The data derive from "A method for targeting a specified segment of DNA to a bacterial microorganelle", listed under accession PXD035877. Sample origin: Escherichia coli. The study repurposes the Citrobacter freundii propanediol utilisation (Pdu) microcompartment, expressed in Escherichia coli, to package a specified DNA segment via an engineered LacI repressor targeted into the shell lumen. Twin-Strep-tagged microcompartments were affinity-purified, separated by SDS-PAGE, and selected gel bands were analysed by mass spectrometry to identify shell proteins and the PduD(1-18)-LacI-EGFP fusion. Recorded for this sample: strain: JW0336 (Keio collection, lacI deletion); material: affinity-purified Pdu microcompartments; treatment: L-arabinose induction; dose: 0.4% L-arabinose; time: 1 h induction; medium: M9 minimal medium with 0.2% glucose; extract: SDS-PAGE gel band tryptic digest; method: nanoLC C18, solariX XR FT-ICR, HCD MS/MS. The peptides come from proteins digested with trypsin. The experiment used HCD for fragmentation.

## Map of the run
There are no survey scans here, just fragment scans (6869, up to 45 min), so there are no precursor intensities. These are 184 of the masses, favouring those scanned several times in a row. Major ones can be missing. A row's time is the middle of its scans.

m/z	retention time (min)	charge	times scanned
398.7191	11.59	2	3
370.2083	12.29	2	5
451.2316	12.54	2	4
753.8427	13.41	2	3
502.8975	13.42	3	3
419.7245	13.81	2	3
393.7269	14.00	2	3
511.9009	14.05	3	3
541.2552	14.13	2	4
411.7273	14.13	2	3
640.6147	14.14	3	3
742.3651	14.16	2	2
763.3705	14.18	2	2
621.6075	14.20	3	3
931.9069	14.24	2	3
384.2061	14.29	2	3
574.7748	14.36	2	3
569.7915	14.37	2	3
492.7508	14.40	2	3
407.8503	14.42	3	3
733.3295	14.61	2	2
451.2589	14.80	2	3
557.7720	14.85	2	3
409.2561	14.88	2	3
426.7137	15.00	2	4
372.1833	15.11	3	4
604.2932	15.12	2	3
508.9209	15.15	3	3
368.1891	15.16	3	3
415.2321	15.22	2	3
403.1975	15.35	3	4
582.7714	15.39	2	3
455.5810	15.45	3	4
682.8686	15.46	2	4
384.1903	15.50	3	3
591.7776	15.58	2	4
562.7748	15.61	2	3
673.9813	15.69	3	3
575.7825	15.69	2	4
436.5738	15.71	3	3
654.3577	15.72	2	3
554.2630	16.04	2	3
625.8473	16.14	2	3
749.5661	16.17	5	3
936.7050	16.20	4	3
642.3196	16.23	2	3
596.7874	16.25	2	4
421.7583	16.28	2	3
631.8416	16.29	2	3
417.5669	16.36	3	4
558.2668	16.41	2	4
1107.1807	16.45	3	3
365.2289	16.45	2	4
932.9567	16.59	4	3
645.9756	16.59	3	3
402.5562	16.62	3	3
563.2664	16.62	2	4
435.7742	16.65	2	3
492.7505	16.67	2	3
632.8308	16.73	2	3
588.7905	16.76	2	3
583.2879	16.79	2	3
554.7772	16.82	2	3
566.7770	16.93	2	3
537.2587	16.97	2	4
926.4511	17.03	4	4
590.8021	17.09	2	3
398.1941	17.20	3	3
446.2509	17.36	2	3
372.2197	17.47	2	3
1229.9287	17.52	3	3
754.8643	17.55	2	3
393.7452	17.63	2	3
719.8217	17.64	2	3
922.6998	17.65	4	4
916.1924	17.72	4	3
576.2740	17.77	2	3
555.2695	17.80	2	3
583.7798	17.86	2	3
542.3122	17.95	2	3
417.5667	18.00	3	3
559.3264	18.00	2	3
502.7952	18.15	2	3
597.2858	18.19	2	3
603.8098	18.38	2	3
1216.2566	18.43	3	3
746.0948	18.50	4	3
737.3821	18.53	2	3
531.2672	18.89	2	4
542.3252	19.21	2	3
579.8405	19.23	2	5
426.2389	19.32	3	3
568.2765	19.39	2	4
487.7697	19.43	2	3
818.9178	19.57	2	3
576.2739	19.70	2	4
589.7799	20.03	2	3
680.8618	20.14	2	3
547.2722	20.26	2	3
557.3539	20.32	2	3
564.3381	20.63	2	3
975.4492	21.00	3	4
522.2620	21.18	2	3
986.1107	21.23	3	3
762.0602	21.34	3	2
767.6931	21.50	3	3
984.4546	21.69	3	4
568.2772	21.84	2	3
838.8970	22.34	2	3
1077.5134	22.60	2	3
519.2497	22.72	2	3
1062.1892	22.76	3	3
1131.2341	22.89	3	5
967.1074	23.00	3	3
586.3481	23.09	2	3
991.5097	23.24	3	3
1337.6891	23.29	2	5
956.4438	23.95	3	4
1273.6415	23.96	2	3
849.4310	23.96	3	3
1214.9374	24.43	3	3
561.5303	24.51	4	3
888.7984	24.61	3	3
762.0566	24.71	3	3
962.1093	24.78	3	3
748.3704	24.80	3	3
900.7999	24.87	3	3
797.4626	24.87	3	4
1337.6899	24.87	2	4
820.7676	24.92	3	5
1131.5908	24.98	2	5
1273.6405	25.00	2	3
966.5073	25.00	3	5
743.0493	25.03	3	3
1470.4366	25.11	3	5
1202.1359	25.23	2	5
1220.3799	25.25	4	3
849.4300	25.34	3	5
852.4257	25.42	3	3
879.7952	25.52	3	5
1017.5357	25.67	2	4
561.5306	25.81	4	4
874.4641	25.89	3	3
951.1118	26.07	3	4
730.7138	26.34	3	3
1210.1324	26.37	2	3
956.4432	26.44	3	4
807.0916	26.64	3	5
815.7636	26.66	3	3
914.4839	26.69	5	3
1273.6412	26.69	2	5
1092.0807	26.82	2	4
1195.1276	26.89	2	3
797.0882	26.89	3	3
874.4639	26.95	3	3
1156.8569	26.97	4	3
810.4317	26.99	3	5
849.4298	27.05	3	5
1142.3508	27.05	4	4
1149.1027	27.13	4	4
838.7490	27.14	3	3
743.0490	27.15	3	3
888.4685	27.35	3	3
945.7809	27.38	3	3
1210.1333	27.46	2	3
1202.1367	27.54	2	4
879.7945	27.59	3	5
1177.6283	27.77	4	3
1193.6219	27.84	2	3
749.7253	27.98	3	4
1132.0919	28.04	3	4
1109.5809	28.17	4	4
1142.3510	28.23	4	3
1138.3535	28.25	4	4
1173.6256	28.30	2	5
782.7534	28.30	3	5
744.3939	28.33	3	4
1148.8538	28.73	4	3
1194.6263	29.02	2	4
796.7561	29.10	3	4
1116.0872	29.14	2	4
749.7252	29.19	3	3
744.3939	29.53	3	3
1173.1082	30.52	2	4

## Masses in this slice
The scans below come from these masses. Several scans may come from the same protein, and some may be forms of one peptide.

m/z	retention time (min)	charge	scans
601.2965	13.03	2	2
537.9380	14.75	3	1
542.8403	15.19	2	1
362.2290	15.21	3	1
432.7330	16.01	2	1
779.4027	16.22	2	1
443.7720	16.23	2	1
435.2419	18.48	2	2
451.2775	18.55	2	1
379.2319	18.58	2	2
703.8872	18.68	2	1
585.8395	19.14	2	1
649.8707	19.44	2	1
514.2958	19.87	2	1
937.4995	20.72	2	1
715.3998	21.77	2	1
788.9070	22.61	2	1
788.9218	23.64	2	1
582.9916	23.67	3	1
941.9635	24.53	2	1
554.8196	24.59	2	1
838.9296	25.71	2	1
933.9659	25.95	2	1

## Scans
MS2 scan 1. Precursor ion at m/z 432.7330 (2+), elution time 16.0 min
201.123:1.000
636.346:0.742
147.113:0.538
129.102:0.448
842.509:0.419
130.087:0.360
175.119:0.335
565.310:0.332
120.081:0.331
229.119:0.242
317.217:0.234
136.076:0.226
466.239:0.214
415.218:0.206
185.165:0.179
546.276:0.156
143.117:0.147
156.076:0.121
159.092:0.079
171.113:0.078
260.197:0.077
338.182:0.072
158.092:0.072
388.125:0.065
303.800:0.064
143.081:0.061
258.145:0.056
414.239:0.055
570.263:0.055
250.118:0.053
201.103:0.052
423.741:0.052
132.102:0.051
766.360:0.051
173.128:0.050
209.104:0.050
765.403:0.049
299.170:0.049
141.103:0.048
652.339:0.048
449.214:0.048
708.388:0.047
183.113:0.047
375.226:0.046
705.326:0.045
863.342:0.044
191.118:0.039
Leading candidate: DLAVQYR (firm)
Protein: Adenylosuccinate lyase (purB, P0AB89)
Matched peaks:
* 201.123 = a2
* 636.346 = y5
* 175.119 = y1
* 565.310 = y4
* 229.119 = b2
* 136.076 = Imm-Y
* 466.239 = y3
* 143.117 = int. AV-CO
* 171.113 = int. AV
* 338.182 = y2
* 158.092 = y1-NH3
* 299.170 = int. AVQ
* 449.214 = y3-NH3

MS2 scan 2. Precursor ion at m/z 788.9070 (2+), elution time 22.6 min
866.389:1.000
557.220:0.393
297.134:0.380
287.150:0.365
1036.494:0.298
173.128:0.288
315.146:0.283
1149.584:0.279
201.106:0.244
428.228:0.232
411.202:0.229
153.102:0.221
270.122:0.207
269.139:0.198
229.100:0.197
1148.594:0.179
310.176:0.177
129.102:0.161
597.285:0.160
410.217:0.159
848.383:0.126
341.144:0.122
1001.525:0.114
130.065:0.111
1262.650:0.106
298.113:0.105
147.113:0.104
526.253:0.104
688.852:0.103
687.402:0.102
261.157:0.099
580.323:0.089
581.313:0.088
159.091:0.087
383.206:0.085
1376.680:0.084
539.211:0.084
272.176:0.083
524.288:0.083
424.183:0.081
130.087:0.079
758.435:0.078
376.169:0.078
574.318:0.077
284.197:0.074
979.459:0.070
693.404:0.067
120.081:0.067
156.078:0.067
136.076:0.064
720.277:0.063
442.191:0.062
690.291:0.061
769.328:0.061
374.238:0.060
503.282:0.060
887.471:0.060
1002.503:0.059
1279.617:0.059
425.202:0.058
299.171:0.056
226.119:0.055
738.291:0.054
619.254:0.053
Leading candidate: QWILGLPGDATDYK (firm)
Protein: Outer-membrane lipoprotein LolB (lolB, P61321)
Matched peaks:
* 866.389 = y8
* 557.220 = int. PGDATD
* 297.134 = b2-H2O
* 287.150 = a2
* 1036.494 = y10
* 315.146 = b2
* 1149.584 = y11
* 428.228 = b3
* 411.202 = b3-NH3
* 310.176 = y2
* 129.102 = y1-H2O
* 597.285 = y5
* 410.217 = b3-H2O
* 848.383 = y8-H2O
* 341.144 = int. PGDA
* 1262.650 = y12
* 298.113 = b2-NH3
* 147.113 = y1
* 526.253 = y4
* 580.323 = b5-H2O
* 581.313 = b5-NH3
* 159.091 = Imm-W
* 524.288 = b4-NH3
* 130.087 = y1-NH3
* 376.169 = y7-H2O 2+
* 284.197 = int. ILG
* 979.459 = y9
* 693.404 = b6-H2O
* 136.076 = Imm-Y
* 442.191 = int. PGDAT
* 769.328 = y7
* 425.202 = y3

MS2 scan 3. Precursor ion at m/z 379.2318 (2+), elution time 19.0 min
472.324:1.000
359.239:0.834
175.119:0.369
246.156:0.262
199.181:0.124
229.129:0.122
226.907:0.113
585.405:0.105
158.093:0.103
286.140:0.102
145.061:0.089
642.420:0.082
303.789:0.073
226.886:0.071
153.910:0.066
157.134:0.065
Leading candidate: DLGVVVR (fair)
Protein: Integrase (ECs_2617, Q8XCD2), if the peptide is right
Matched peaks:
* 472.324 = y4
* 175.119 = y1
* 158.093 = y1-NH3
* 286.140 = b3
* 642.420 = y6

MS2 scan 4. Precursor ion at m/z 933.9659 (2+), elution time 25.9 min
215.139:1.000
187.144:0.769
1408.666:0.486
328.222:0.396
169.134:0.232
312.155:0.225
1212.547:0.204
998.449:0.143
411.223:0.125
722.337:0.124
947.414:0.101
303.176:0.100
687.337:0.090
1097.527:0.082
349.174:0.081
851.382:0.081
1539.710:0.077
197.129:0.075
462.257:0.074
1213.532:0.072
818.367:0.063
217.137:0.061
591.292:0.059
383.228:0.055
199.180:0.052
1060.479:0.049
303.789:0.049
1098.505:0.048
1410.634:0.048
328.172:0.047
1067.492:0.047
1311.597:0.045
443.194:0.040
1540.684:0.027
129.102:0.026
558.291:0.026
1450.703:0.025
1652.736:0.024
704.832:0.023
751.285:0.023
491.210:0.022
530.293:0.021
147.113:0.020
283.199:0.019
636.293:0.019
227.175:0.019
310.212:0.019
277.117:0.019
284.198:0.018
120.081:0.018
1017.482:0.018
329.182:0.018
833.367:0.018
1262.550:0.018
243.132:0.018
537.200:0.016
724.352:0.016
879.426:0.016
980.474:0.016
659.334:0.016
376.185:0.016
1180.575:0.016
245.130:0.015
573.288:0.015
Leading candidate: TIIMPVDVFEMELSDK (firm)
Protein: Universal stress protein UP12 (uspG, P39177)
Matched peaks:
* 215.139 = b2
* 187.144 = a2
* 1408.666 = y12
* 328.222 = b3
* 312.155 = int. PVD
* 1212.547 = y10
* 998.449 = y8
* 411.223 = int. PVDV
* 722.337 = y6
* 687.337 = int. PVDVFE
* 1097.527 = y9
* 349.174 = y3
* 851.382 = y7
* 1539.710 = y13
* 197.129 = b2-H2O
* 462.257 = y4
* 217.137 = int. IM-CO
* 591.292 = y5
* 199.180 = int. II-CO
* 1311.597 = y11
* 443.194 = int. MPVD
* 129.102 = y1-H2O
* 558.291 = int. PVDVF
* 704.832 = y12 2+
* 491.210 = y8-NH3 2+
* 147.113 = y1
* 227.175 = int. II
* 310.212 = b3-H2O
* 277.117 = int. FE
* 120.081 = Imm-F
* 833.367 = y7-H2O
* 243.132 = int. EL
* 537.200 = int. FEME
* 376.185 = int. VFE
* 245.130 = int. IM
* 573.288 = y5-H2O

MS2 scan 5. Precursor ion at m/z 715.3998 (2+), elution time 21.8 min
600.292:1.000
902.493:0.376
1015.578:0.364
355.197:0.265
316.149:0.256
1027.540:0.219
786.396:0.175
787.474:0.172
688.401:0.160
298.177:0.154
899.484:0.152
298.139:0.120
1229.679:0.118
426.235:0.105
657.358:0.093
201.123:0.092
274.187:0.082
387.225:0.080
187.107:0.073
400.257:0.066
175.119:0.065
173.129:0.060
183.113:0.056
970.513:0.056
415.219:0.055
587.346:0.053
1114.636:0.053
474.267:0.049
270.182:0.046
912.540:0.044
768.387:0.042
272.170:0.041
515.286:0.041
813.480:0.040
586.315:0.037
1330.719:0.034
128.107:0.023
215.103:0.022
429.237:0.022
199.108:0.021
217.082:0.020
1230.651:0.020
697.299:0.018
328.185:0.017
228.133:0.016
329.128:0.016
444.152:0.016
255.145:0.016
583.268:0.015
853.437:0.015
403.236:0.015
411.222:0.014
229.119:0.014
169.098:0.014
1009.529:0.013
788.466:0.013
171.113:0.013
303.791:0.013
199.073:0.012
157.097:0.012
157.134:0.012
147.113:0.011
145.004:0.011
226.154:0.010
Leading candidate: VTDVIDVTIAEVR (firm)
Protein: Exoribonuclease 2 (rnb, Q8X7D6)
Matched peaks:
* 902.493 = y8
* 1015.578 = y9
* 316.149 = b3
* 787.474 = y7
* 688.401 = y6
* 298.139 = b3-H2O
* 1229.679 = y11
* 657.358 = y12-NH3 2+
* 201.123 = b2
* 274.187 = y2
* 387.225 = a4
* 187.107 = int. DV-CO
* 175.119 = y1
* 173.129 = a2
* 183.113 = b2-H2O
* 415.219 = b4
* 587.346 = y5
* 1114.636 = y10
* 474.267 = y4
* 1330.719 = y12
* 215.103 = int. DV
* 429.237 = int. TDVI
* 217.082 = int. TD
* 328.185 = int. DVI
* 403.236 = y3
* 229.119 = int. ID
* 199.073 = int. TD-H2O

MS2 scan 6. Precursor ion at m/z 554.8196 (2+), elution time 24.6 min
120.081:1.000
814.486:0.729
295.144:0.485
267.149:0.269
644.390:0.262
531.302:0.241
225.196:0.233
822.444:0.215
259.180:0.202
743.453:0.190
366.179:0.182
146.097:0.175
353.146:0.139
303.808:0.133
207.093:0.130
Leading candidate: FFAVLWLGR (firm)
Protein: Glycerol-3-phosphate acyltransferase (plsB, P58130)
Matched peaks:
* 120.081 = Imm-F
* 814.486 = y7
* 295.144 = b2
* 267.149 = a2
* 644.390 = y5
* 531.302 = y4
* 743.453 = y6
* 366.179 = b3

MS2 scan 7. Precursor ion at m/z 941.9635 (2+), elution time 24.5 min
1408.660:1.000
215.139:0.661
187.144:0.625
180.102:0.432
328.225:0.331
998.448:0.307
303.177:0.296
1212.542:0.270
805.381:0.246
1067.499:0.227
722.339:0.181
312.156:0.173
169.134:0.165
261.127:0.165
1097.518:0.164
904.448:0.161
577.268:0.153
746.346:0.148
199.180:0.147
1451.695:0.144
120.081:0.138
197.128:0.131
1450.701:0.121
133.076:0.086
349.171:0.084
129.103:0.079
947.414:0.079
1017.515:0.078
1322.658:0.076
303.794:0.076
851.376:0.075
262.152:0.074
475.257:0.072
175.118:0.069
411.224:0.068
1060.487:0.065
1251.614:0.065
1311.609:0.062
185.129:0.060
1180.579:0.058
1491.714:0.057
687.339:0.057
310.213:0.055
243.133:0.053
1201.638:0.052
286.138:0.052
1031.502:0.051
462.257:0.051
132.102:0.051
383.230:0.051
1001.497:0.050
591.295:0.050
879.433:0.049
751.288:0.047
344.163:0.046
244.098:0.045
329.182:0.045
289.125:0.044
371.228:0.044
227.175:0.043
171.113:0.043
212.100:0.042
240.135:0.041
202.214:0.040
Relative to scan 4, this peptide measures about 16.00 Da heavier. Recurring here: that scan's y5, y6, y7, y8, y9, y10, y11 and y12.
Leading candidate: TIIM[Oxidation]PVDVFEMELSDK (firm)
Protein: Universal stress protein UP12 (uspG, P39177)
Matched peaks:
* 1408.660 = y12
* 215.139 = b2
* 187.144 = a2
* 328.225 = b3
* 998.448 = y8
* 1212.542 = y10
* 722.339 = y6
* 312.156 = int. PVD
* 261.127 = int. IM[Oxidation]
* 1097.518 = y9
* 199.180 = int. II-CO
* 120.081 = Imm-F
* 197.128 = b2-H2O
* 349.171 = y3
* 129.103 = y1-H2O
* 851.376 = y7
* 475.257 = b4
* 411.224 = int. PVDV
* 1311.609 = y11
* 310.213 = b3-H2O
* 243.133 = int. EL
* 462.257 = y4
* 591.295 = y5
* 344.163 = int. M[Oxidation]PV
* 227.175 = int. II

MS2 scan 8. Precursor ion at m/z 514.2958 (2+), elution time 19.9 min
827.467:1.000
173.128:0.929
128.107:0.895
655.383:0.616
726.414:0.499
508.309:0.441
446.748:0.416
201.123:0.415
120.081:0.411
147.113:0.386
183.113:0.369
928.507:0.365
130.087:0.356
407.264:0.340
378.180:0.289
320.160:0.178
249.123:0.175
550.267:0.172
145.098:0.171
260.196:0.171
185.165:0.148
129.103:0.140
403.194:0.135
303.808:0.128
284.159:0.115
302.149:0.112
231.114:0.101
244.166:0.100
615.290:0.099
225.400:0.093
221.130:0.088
Leading candidate: VTTAFTFIK (firm)
Protein: Outer membrane lipoprotein DolP (dolP, P64598)
Matched peaks:
* 827.467 = y7
* 173.128 = a2
* 655.383 = y5
* 726.414 = y6
* 508.309 = y4
* 201.123 = b2
* 120.081 = Imm-F
* 147.113 = y1
* 183.113 = b2-H2O
* 928.507 = y8
* 130.087 = y1-NH3
* 407.264 = y3
* 320.160 = int. TAF
* 249.123 = int. FT
* 260.196 = y2
* 129.103 = y1-H2O
* 284.159 = b3-H2O
* 302.149 = int. TAF-H2O
* 231.114 = int. FT-H2O

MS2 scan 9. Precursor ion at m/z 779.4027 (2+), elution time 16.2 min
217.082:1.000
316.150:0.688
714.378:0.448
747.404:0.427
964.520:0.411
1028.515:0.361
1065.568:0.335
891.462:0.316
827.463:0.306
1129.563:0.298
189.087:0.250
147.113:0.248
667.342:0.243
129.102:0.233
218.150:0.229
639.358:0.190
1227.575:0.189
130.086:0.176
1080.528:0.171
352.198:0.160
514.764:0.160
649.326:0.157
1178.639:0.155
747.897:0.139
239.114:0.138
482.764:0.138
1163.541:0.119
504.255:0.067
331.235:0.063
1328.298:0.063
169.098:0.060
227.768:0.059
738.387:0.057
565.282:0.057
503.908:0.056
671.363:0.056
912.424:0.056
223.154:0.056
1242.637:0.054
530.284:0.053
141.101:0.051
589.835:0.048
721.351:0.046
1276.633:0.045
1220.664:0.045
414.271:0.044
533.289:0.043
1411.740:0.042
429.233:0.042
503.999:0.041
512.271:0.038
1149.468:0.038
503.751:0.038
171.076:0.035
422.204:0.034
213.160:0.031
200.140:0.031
Leading candidate: SEVLTHIGNEM[Oxidation]LAK (firm)
Protein: PTS system galactitol-specific EIIA component (gatA, P69814)
Matched peaks:
* 217.082 = b2
* 316.150 = b3
* 714.378 = y7-CH4SO
* 747.404 = precursor-CH4SO 2+
* 964.520 = y9-CH4SO
* 1028.515 = y9
* 1065.568 = y10-CH4SO
* 891.462 = y8
* 827.463 = y8-CH4SO
* 1129.563 = y10
* 189.087 = a2
* 147.113 = y1
* 667.342 = b6
* 129.102 = y1-H2O
* 218.150 = y2
* 1227.575 = b11
* 130.086 = y1-NH3
* 1080.528 = b10
* 352.198 = int. LTH
* 514.764 = y9 2+
* 649.326 = b6-H2O
* 239.114 = int. TH
* 482.764 = y9-CH4SO 2+
* 331.235 = y3
* 565.282 = y10 2+
* 671.363 = y12 2+
* 1242.637 = y11
* 530.284 = b5
* 721.351 = y6
* 414.271 = y4-CH4SO
* 533.289 = y10-CH4SO 2+
* 429.233 = b4
* 512.271 = b5-H2O
* 213.160 = int. VL
* 200.140 = y2-H2O

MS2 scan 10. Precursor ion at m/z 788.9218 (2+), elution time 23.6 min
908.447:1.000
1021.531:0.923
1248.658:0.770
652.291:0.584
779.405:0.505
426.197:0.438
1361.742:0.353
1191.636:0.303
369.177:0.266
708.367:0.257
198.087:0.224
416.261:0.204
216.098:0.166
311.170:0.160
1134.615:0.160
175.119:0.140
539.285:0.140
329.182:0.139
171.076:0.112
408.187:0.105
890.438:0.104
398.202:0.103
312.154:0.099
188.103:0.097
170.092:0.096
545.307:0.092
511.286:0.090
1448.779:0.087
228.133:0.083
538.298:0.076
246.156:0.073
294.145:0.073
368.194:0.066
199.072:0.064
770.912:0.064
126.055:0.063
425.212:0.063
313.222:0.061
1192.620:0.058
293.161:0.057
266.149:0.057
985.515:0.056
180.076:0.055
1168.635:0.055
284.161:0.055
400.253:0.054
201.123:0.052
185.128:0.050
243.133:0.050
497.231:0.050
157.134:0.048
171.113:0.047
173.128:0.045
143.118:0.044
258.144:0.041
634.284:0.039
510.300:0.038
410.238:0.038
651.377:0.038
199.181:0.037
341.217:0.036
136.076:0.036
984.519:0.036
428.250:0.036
Leading candidate: QSLGGLIEAYEAVAR (firm)
Protein: Phosphoribosylaminoimidazole-succinocarboxamide synthase (purC, P0A7D9)
Matched peaks:
* 908.447 = y8
* 1021.531 = y9
* 1248.658 = y12
* 779.405 = y7
* 426.197 = b5-NH3
* 1361.742 = y13
* 1191.636 = y11
* 369.177 = b4-NH3
* 708.367 = y6
* 198.087 = b2-H2O
* 416.261 = y4
* 216.098 = b2
* 311.170 = b3-H2O
* 1134.615 = y10
* 175.119 = y1
* 539.285 = b6-NH3
* 329.182 = b3
* 890.438 = y8-H2O
* 312.154 = b3-NH3
* 188.103 = a2
* 545.307 = y5
* 1448.779 = y14
* 228.133 = int. LGG
* 538.298 = b6-H2O
* 246.156 = y2
* 368.194 = b4-H2O
* 199.072 = b2-NH3
* 425.212 = b5-H2O
* 201.123 = int. SL
* 243.133 = int. IE
* 171.113 = int. LG
* 173.128 = int. SL-CO
* 143.118 = int. LG-CO
* 258.144 = int. SLG
* 651.377 = b7-H2O
* 341.217 = int. LGGL
* 136.076 = Imm-Y

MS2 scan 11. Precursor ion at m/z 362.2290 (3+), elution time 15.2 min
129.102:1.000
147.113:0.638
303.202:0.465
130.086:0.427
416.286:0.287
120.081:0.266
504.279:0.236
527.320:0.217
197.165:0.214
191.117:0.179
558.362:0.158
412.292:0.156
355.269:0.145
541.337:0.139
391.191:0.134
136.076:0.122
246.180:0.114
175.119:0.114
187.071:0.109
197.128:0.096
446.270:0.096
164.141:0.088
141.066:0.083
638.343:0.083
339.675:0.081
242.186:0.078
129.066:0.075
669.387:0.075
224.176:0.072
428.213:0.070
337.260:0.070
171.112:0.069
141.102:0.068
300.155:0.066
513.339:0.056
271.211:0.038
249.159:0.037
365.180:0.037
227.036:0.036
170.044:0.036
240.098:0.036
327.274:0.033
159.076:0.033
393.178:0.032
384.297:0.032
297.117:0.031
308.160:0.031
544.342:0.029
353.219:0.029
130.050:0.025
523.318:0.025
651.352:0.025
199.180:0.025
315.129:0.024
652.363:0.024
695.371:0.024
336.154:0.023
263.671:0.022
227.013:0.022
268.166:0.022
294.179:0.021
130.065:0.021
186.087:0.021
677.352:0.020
Leading candidate: KIIGEQLGVK (firm)
Protein: Acyl carrier protein (acpP, P0A6B0)
Matched peaks:
* 129.102 = y1-H2O
* 147.113 = y1
* 303.202 = y3
* 130.086 = y1-NH3
* 416.286 = y4
* 527.320 = y5-NH3
* 412.292 = b4
* 355.269 = b3
* 541.337 = b5
* 246.180 = y2
* 187.071 = int. GE
* 242.186 = b2
* 669.387 = b6
* 224.176 = b2-H2O
* 428.213 = int. IGEQ
* 337.260 = b3-H2O
* 171.112 = int. IG
* 300.155 = int. IGE
* 513.339 = a5
* 327.274 = a3
* 159.076 = int. GE-CO
* 384.297 = a4
* 297.117 = int. GEQ-H2O
* 544.342 = y5
* 523.318 = b5-H2O
* 315.129 = int. GEQ
* 652.363 = b6-NH3

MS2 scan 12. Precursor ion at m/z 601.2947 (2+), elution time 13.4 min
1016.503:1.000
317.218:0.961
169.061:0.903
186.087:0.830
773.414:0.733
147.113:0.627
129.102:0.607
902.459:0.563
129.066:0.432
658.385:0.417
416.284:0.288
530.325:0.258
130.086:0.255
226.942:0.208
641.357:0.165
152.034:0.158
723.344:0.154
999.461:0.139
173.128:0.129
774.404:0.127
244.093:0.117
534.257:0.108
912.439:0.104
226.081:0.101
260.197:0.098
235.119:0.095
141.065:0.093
Leading candidate: GQNEDQNVGIK (firm)
Protein: Chaperonin GroEL (groEL, P0A6F7)
Matched peaks:
* 1016.503 = y9
* 317.218 = y3
* 169.061 = b2-NH3
* 186.087 = b2
* 773.414 = y7
* 147.113 = y1
* 129.102 = y1-H2O
* 902.459 = y8
* 658.385 = y6
* 416.284 = y4
* 530.325 = y5
* 130.086 = y1-NH3
* 641.357 = y6-NH3
* 999.461 = y9-NH3
* 244.093 = int. NE
* 226.081 = int. NE-H2O
* 260.197 = y2

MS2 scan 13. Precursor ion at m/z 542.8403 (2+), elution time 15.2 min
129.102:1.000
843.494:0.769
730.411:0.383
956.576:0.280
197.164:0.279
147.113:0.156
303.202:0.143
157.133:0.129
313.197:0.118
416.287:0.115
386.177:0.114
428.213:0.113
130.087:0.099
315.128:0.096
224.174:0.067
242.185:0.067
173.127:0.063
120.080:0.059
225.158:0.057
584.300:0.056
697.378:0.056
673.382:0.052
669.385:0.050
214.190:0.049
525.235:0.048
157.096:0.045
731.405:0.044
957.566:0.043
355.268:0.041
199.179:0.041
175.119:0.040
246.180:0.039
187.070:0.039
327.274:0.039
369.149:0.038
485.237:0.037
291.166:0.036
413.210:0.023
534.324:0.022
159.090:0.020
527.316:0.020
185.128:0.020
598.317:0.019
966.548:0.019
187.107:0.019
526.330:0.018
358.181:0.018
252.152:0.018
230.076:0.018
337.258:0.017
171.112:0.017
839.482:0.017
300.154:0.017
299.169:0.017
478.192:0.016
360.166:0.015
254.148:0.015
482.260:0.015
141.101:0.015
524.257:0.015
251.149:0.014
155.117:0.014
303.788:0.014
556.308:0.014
The same neutral mass as scan 11, at another charge and at about the same time. Recurring here: scan 11's b2, b3, b6, y1, y2, y3 and y4.
Leading candidate: KIIGEQLGVK (firm)
Protein: Acyl carrier protein (acpP, P0A6B0)
Matched peaks:
* 129.102 = y1-H2O
* 843.494 = y8
* 730.411 = y7
* 956.576 = y9
* 147.113 = y1
* 303.202 = y3
* 416.287 = y4
* 428.213 = int. IGEQ
* 130.087 = y1-NH3
* 315.128 = int. GEQ
* 224.174 = b2-H2O
* 242.185 = b2
* 225.158 = b2-NH3
* 673.382 = y6
* 669.385 = b6
* 214.190 = a2
* 157.096 = int. GV
* 355.268 = b3
* 246.180 = y2
* 187.070 = int. GE
* 327.274 = a3
* 534.324 = precursor-NH3 2+
* 527.316 = y5-NH3
* 337.258 = b3-H2O
* 171.112 = int. IG
* 300.154 = int. IGE
* 299.169 = int. QLG

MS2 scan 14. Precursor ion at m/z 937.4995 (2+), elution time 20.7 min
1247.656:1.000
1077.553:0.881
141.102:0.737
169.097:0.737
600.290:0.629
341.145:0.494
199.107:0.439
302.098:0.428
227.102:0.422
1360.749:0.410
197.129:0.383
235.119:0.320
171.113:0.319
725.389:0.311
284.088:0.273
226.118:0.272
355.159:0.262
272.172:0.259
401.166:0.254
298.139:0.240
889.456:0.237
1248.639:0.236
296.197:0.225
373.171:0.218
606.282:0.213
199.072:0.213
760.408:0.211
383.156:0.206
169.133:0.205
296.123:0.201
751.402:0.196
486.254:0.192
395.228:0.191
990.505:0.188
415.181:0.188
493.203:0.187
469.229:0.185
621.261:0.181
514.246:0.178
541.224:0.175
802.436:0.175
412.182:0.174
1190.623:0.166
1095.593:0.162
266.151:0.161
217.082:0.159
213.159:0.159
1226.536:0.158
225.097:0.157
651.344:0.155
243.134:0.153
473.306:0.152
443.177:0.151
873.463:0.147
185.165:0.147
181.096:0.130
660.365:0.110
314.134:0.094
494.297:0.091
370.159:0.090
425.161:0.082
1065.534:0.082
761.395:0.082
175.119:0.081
Leading candidate: EGDVLLGISTSGNSANVIK (firm)
Protein: Phosphoheptose isomerase (gmhA, P63225)
Matched peaks:
* 1247.656 = y13
* 1077.553 = y11
* 302.098 = b3
* 1360.749 = y14
* 284.088 = b3-H2O
* 401.166 = b4
* 889.456 = y9
* 373.171 = a4
* 383.156 = b4-H2O
* 486.254 = a5
* 990.505 = y10
* 514.246 = b5
* 802.436 = y8
* 1190.623 = y12
* 473.306 = y4

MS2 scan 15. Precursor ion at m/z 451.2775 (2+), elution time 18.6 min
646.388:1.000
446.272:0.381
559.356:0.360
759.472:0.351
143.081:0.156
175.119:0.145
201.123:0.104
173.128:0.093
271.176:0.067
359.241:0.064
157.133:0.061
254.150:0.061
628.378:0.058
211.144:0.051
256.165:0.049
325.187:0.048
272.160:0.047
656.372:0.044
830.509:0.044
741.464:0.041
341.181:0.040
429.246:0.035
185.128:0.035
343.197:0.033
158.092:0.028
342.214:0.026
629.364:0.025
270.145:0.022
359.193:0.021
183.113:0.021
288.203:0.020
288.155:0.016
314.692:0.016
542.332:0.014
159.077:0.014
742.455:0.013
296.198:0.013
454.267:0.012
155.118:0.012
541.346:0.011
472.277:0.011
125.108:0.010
Leading candidate: AAINTK[Carbamidomethyl]VK (fair)
Protein: UTP--glucose-1-phosphate uridylyltransferase (galU, P0AEP5), if the peptide is right
Matched peaks:
* 646.388 = y5
* 759.472 = y6
* 143.081 = b2
* 157.133 = int. AI-CO
* 628.378 = y5-H2O
* 256.165 = b3
* 656.372 = b6
* 830.509 = y7
* 741.464 = y6-H2O
* 185.128 = int. AI
* 629.364 = y5-NH3
* 314.692 = y5-H2O 2+

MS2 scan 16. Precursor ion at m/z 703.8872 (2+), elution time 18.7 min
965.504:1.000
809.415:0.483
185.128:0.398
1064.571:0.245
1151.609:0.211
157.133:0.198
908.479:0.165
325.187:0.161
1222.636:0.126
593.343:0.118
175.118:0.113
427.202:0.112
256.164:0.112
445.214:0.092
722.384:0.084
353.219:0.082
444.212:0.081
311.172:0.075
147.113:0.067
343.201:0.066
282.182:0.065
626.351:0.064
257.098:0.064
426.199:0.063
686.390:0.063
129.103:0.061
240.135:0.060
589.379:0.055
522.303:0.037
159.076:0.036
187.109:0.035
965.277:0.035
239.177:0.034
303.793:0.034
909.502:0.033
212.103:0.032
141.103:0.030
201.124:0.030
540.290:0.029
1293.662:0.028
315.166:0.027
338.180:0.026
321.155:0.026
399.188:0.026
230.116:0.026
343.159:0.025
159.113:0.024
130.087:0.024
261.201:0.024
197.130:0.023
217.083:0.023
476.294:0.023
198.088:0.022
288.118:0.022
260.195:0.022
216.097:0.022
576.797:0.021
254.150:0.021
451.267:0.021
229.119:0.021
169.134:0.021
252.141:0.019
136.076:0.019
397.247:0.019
Leading candidate: LAASVGVSEAALYR (firm)
Protein: Nucleoid occlusion factor SlmA (slmA, Q8X580)
Matched peaks:
* 965.504 = y9
* 809.415 = y7
* 185.128 = b2
* 1064.571 = y10
* 1151.609 = y11
* 157.133 = a2
* 908.479 = y8
* 325.187 = b4-H2O
* 1222.636 = y12
* 593.343 = y5
* 175.118 = y1
* 256.164 = b3
* 722.384 = y6
* 343.201 = b4
* 522.303 = y4
* 159.076 = int. AS
* 187.109 = int. SV
* 1293.662 = y13
* 315.166 = int. ASVG
* 338.180 = y2
* 321.155 = y2-NH3
* 159.113 = int. SV-CO
* 217.083 = int. SE
* 288.118 = int. SEA
* 451.267 = y3
* 136.076 = Imm-Y

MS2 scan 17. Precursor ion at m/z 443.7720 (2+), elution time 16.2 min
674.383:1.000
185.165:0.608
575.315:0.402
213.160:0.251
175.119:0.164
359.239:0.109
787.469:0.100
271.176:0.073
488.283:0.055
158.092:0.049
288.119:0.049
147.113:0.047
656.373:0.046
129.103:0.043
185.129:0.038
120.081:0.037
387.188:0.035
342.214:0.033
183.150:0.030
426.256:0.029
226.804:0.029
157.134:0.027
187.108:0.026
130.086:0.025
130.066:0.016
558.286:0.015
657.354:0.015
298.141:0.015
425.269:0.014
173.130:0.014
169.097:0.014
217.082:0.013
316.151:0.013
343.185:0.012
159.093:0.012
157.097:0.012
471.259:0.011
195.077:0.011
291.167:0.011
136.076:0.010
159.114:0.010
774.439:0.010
Leading candidate: VIVSEALR (firm)
Protein: Protein ElaA (elaA, P0AEH3)
Matched peaks:
* 674.383 = y6
* 185.165 = a2
* 575.315 = y5
* 213.160 = b2
* 175.119 = y1
* 359.239 = y3
* 787.469 = y7
* 271.176 = y2-NH3
* 488.283 = y4
* 158.092 = y1-NH3
* 288.119 = int. SEA
* 656.373 = y6-H2O
* 185.129 = int. AL
* 387.188 = int. VSEA
* 342.214 = y3-NH3
* 157.134 = int. AL-CO
* 187.108 = int. VS
* 558.286 = y5-NH3
* 657.354 = y6-NH3
* 298.141 = int. VSE-H2O
* 169.097 = int. VS-H2O
* 217.082 = int. SE
* 316.151 = int. VSE
* 159.093 = y1-NH3 M+1
* 471.259 = y4-NH3
* 159.114 = int. VS-CO

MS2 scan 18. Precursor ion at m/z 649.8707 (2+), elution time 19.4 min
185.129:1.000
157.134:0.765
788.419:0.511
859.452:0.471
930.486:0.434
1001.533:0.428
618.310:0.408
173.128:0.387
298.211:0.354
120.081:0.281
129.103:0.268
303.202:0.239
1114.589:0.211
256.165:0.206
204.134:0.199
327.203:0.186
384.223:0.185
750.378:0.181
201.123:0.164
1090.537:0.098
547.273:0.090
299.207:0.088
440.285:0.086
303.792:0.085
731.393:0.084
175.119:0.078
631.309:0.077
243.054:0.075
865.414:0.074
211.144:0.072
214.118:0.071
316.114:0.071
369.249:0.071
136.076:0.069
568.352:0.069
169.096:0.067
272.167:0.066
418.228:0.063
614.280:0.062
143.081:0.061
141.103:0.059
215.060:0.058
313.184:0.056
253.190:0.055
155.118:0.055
Leading candidate: no peptide assigned

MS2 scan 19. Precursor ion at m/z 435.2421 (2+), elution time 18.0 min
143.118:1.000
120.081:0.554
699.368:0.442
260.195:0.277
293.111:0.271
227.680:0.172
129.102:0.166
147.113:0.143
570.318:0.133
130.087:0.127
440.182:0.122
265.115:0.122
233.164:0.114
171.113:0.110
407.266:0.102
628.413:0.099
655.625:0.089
Leading candidate: AVEYFLK (firm)
Protein: Adenylosuccinate lyase (purB, P0AB89)
Matched peaks:
* 143.118 = a2
* 120.081 = Imm-F
* 699.368 = y5
* 260.195 = y2
* 293.111 = int. EY
* 129.102 = y1-H2O
* 147.113 = y1
* 570.318 = y4
* 130.087 = y1-NH3
* 440.182 = int. EYF
* 265.115 = int. EY-CO
* 171.113 = b2
* 407.266 = y3

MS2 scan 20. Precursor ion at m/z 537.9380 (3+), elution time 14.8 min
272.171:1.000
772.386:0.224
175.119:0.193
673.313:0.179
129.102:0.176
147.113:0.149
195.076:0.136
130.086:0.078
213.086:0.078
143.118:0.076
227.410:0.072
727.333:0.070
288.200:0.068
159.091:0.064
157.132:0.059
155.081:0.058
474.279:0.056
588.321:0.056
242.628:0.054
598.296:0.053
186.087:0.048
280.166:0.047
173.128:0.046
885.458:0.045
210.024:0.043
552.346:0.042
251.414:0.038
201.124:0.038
Leading candidate: KAQTDEVLENPDPR (firm)
Protein: N5-carboxyaminoimidazole ribonucleotide mutase (purE, P0AG19)
Matched peaks:
* 272.171 = y2
* 772.386 = b7
* 175.119 = y1
* 673.313 = b6
* 213.086 = int. PD
* 727.333 = y6
* 242.628 = y4 2+
* 598.296 = y5
* 885.458 = b8

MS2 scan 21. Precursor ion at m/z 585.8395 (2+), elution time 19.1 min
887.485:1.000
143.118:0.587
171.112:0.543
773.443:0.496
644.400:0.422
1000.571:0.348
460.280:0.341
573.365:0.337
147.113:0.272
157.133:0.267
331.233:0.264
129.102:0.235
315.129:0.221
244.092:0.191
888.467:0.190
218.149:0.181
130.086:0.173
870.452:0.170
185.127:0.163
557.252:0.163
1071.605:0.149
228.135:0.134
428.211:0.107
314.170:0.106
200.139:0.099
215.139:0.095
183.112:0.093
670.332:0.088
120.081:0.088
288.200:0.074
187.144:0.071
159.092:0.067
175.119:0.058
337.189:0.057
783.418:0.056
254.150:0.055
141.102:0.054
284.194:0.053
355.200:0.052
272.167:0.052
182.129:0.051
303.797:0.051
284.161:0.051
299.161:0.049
Leading candidate: VAINEAIELAK (firm)
Protein: Transcription antitermination protein NusB (nusB, P0A782)
Matched peaks:
* 887.485 = y8
* 143.118 = a2
* 171.112 = b2
* 773.443 = y7
* 644.400 = y6
* 1000.571 = y9
* 460.280 = y4
* 573.365 = y5
* 147.113 = y1
* 157.133 = int. AI-CO
* 331.233 = y3
* 129.102 = y1-H2O
* 315.129 = int. NEA
* 244.092 = int. NE
* 218.149 = y2
* 130.086 = y1-NH3
* 870.452 = y8-NH3
* 185.127 = int. AI
* 1071.605 = y10
* 228.135 = int. IN
* 314.170 = int. EAI
* 200.139 = y2-H2O
* 284.194 = b3

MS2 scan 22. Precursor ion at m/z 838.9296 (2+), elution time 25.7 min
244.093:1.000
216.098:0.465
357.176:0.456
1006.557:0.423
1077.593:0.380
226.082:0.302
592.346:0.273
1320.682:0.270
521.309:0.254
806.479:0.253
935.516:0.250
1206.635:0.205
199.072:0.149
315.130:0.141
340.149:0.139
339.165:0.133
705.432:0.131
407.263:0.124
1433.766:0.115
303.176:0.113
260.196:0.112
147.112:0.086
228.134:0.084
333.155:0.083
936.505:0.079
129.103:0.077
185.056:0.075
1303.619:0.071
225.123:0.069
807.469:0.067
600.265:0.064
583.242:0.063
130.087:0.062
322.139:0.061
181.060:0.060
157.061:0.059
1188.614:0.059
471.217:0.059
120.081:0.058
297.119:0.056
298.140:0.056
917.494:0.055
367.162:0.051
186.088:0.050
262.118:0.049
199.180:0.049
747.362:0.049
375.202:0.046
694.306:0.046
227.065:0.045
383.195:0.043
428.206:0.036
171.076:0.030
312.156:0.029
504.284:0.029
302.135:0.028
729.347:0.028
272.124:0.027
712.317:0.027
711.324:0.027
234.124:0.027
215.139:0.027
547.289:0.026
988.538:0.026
Leading candidate: NELNEAAETLANFLK (firm)
Protein: Phosphoheptose isomerase (gmhA, P63225)
Matched peaks:
* 244.093 = b2
* 216.098 = a2
* 357.176 = b3
* 1006.557 = y9
* 1077.593 = y10
* 226.082 = b2-H2O
* 592.346 = y5
* 1320.682 = y12
* 521.309 = y4
* 806.479 = y7
* 935.516 = y8
* 1206.635 = y11
* 315.130 = int. NEA
* 340.149 = b3-NH3
* 339.165 = b3-H2O
* 705.432 = y6
* 407.263 = y3
* 1433.766 = y13
* 260.196 = y2
* 147.112 = y1
* 228.134 = int. LN
* 333.155 = int. ANF
* 129.103 = y1-H2O
* 600.265 = b5
* 583.242 = b5-NH3
* 130.087 = y1-NH3
* 1188.614 = y11-H2O
* 471.217 = b4
* 120.081 = Imm-F
* 297.119 = int. NEA-H2O
* 917.494 = y8-H2O
* 186.088 = int. AN
* 262.118 = int. NF
* 375.202 = int. NFL
* 227.065 = b2-NH3
* 504.284 = y4-NH3
* 302.135 = int. AET
* 272.124 = int. EAA
* 234.124 = int. NF-CO
* 215.139 = int. TL
* 988.538 = y9-H2O

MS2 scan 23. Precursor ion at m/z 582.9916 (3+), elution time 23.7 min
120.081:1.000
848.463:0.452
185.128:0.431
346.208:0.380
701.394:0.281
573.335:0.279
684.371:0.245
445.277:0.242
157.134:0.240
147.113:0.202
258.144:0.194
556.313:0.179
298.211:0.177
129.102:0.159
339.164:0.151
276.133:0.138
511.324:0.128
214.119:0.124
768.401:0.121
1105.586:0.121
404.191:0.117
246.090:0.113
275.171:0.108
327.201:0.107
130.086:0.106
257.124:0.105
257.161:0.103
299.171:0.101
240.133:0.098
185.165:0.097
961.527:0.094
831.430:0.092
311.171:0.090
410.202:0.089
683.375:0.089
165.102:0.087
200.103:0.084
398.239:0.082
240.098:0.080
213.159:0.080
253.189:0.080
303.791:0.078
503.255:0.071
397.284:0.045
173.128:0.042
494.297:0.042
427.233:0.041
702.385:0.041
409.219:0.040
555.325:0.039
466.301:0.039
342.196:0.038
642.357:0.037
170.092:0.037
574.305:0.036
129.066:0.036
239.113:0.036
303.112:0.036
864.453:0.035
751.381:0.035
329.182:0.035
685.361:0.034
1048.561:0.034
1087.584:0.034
Leading candidate: IAIVNMGSLFQQVAQK (firm)
Protein: Chaperone protein Skp (skp, P0AEU9)
Matched peaks:
* 120.081 = Imm-F
* 848.463 = y7
* 185.128 = b2
* 346.208 = y3
* 701.394 = y6
* 573.335 = y5
* 684.371 = y6-NH3
* 445.277 = y4
* 157.134 = a2
* 147.113 = y1
* 258.144 = y2-NH3
* 556.313 = y5-NH3
* 298.211 = b3
* 129.102 = y1-H2O
* 276.133 = int. FQ
* 511.324 = b5
* 214.119 = int. VN
* 768.401 = b8-H2O
* 404.191 = int. FQQ
* 246.090 = int. NM
* 275.171 = y2
* 327.201 = int. IVN
* 130.086 = y1-NH3
* 257.124 = int. QQ
* 257.161 = y2-H2O
* 299.171 = int. QVA
* 185.165 = int. IV-CO
* 831.430 = y7-NH3
* 200.103 = int. AQ
* 398.239 = int. AIVN
* 213.159 = int. IV
* 397.284 = b4
* 494.297 = b5-NH3
* 427.233 = int. QQVA
* 642.357 = b6
* 303.112 = int. NMG
* 329.182 = y3-NH3
* 1087.584 = y10-H2O

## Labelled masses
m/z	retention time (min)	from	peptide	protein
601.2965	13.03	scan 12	GQNEDQNVGIK	groEL
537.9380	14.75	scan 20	KAQTDEVLENPDPR	purE
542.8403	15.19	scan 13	KIIGEQLGVK	acpP
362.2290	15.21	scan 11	KIIGEQLGVK	acpP
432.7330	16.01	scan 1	DLAVQYR	purB
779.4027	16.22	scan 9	SEVLTHIGNEM[Oxidation]LAK	gatA
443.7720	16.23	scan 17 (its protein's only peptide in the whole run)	VIVSEALR	elaA (rests on one peptide)
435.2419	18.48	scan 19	AVEYFLK	purB
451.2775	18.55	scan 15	AAINTK[Carbamidomethyl]VK (uncertain)	galU, if the peptide is right
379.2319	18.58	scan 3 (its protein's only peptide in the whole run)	DLGVVVR (uncertain)	Integrase (Q8XCD2), if the peptide is right (rests on one peptide)
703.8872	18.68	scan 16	LAASVGVSEAALYR	slmA
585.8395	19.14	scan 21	VAINEAIELAK	nusB
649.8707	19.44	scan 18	not assigned	-
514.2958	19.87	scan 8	VTTAFTFIK	dolP
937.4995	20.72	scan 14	EGDVLLGISTSGNSANVIK	gmhA
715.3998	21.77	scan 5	VTDVIDVTIAEVR	rnb
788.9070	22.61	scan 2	QWILGLPGDATDYK	lolB
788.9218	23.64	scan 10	QSLGGLIEAYEAVAR	purC
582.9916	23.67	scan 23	IAIVNMGSLFQQVAQK	skp
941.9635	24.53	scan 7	TIIM[Oxidation]PVDVFEMELSDK	uspG
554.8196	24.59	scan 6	FFAVLWLGR	plsB
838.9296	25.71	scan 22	NELNEAAETLANFLK	gmhA
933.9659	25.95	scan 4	TIIMPVDVFEMELSDK	uspG

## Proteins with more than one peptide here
- Scans 1 and 19: 2 peptides of Adenylosuccinate lyase (purB, P0AB89). These scans cover residues 95-101 and 156-162 of its 456 residues.
- Scans 14 and 22: 2 peptides of Phosphoheptose isomerase (gmhA, P63225). These scans cover residues 8-22 and 111-129 of its 192 residues.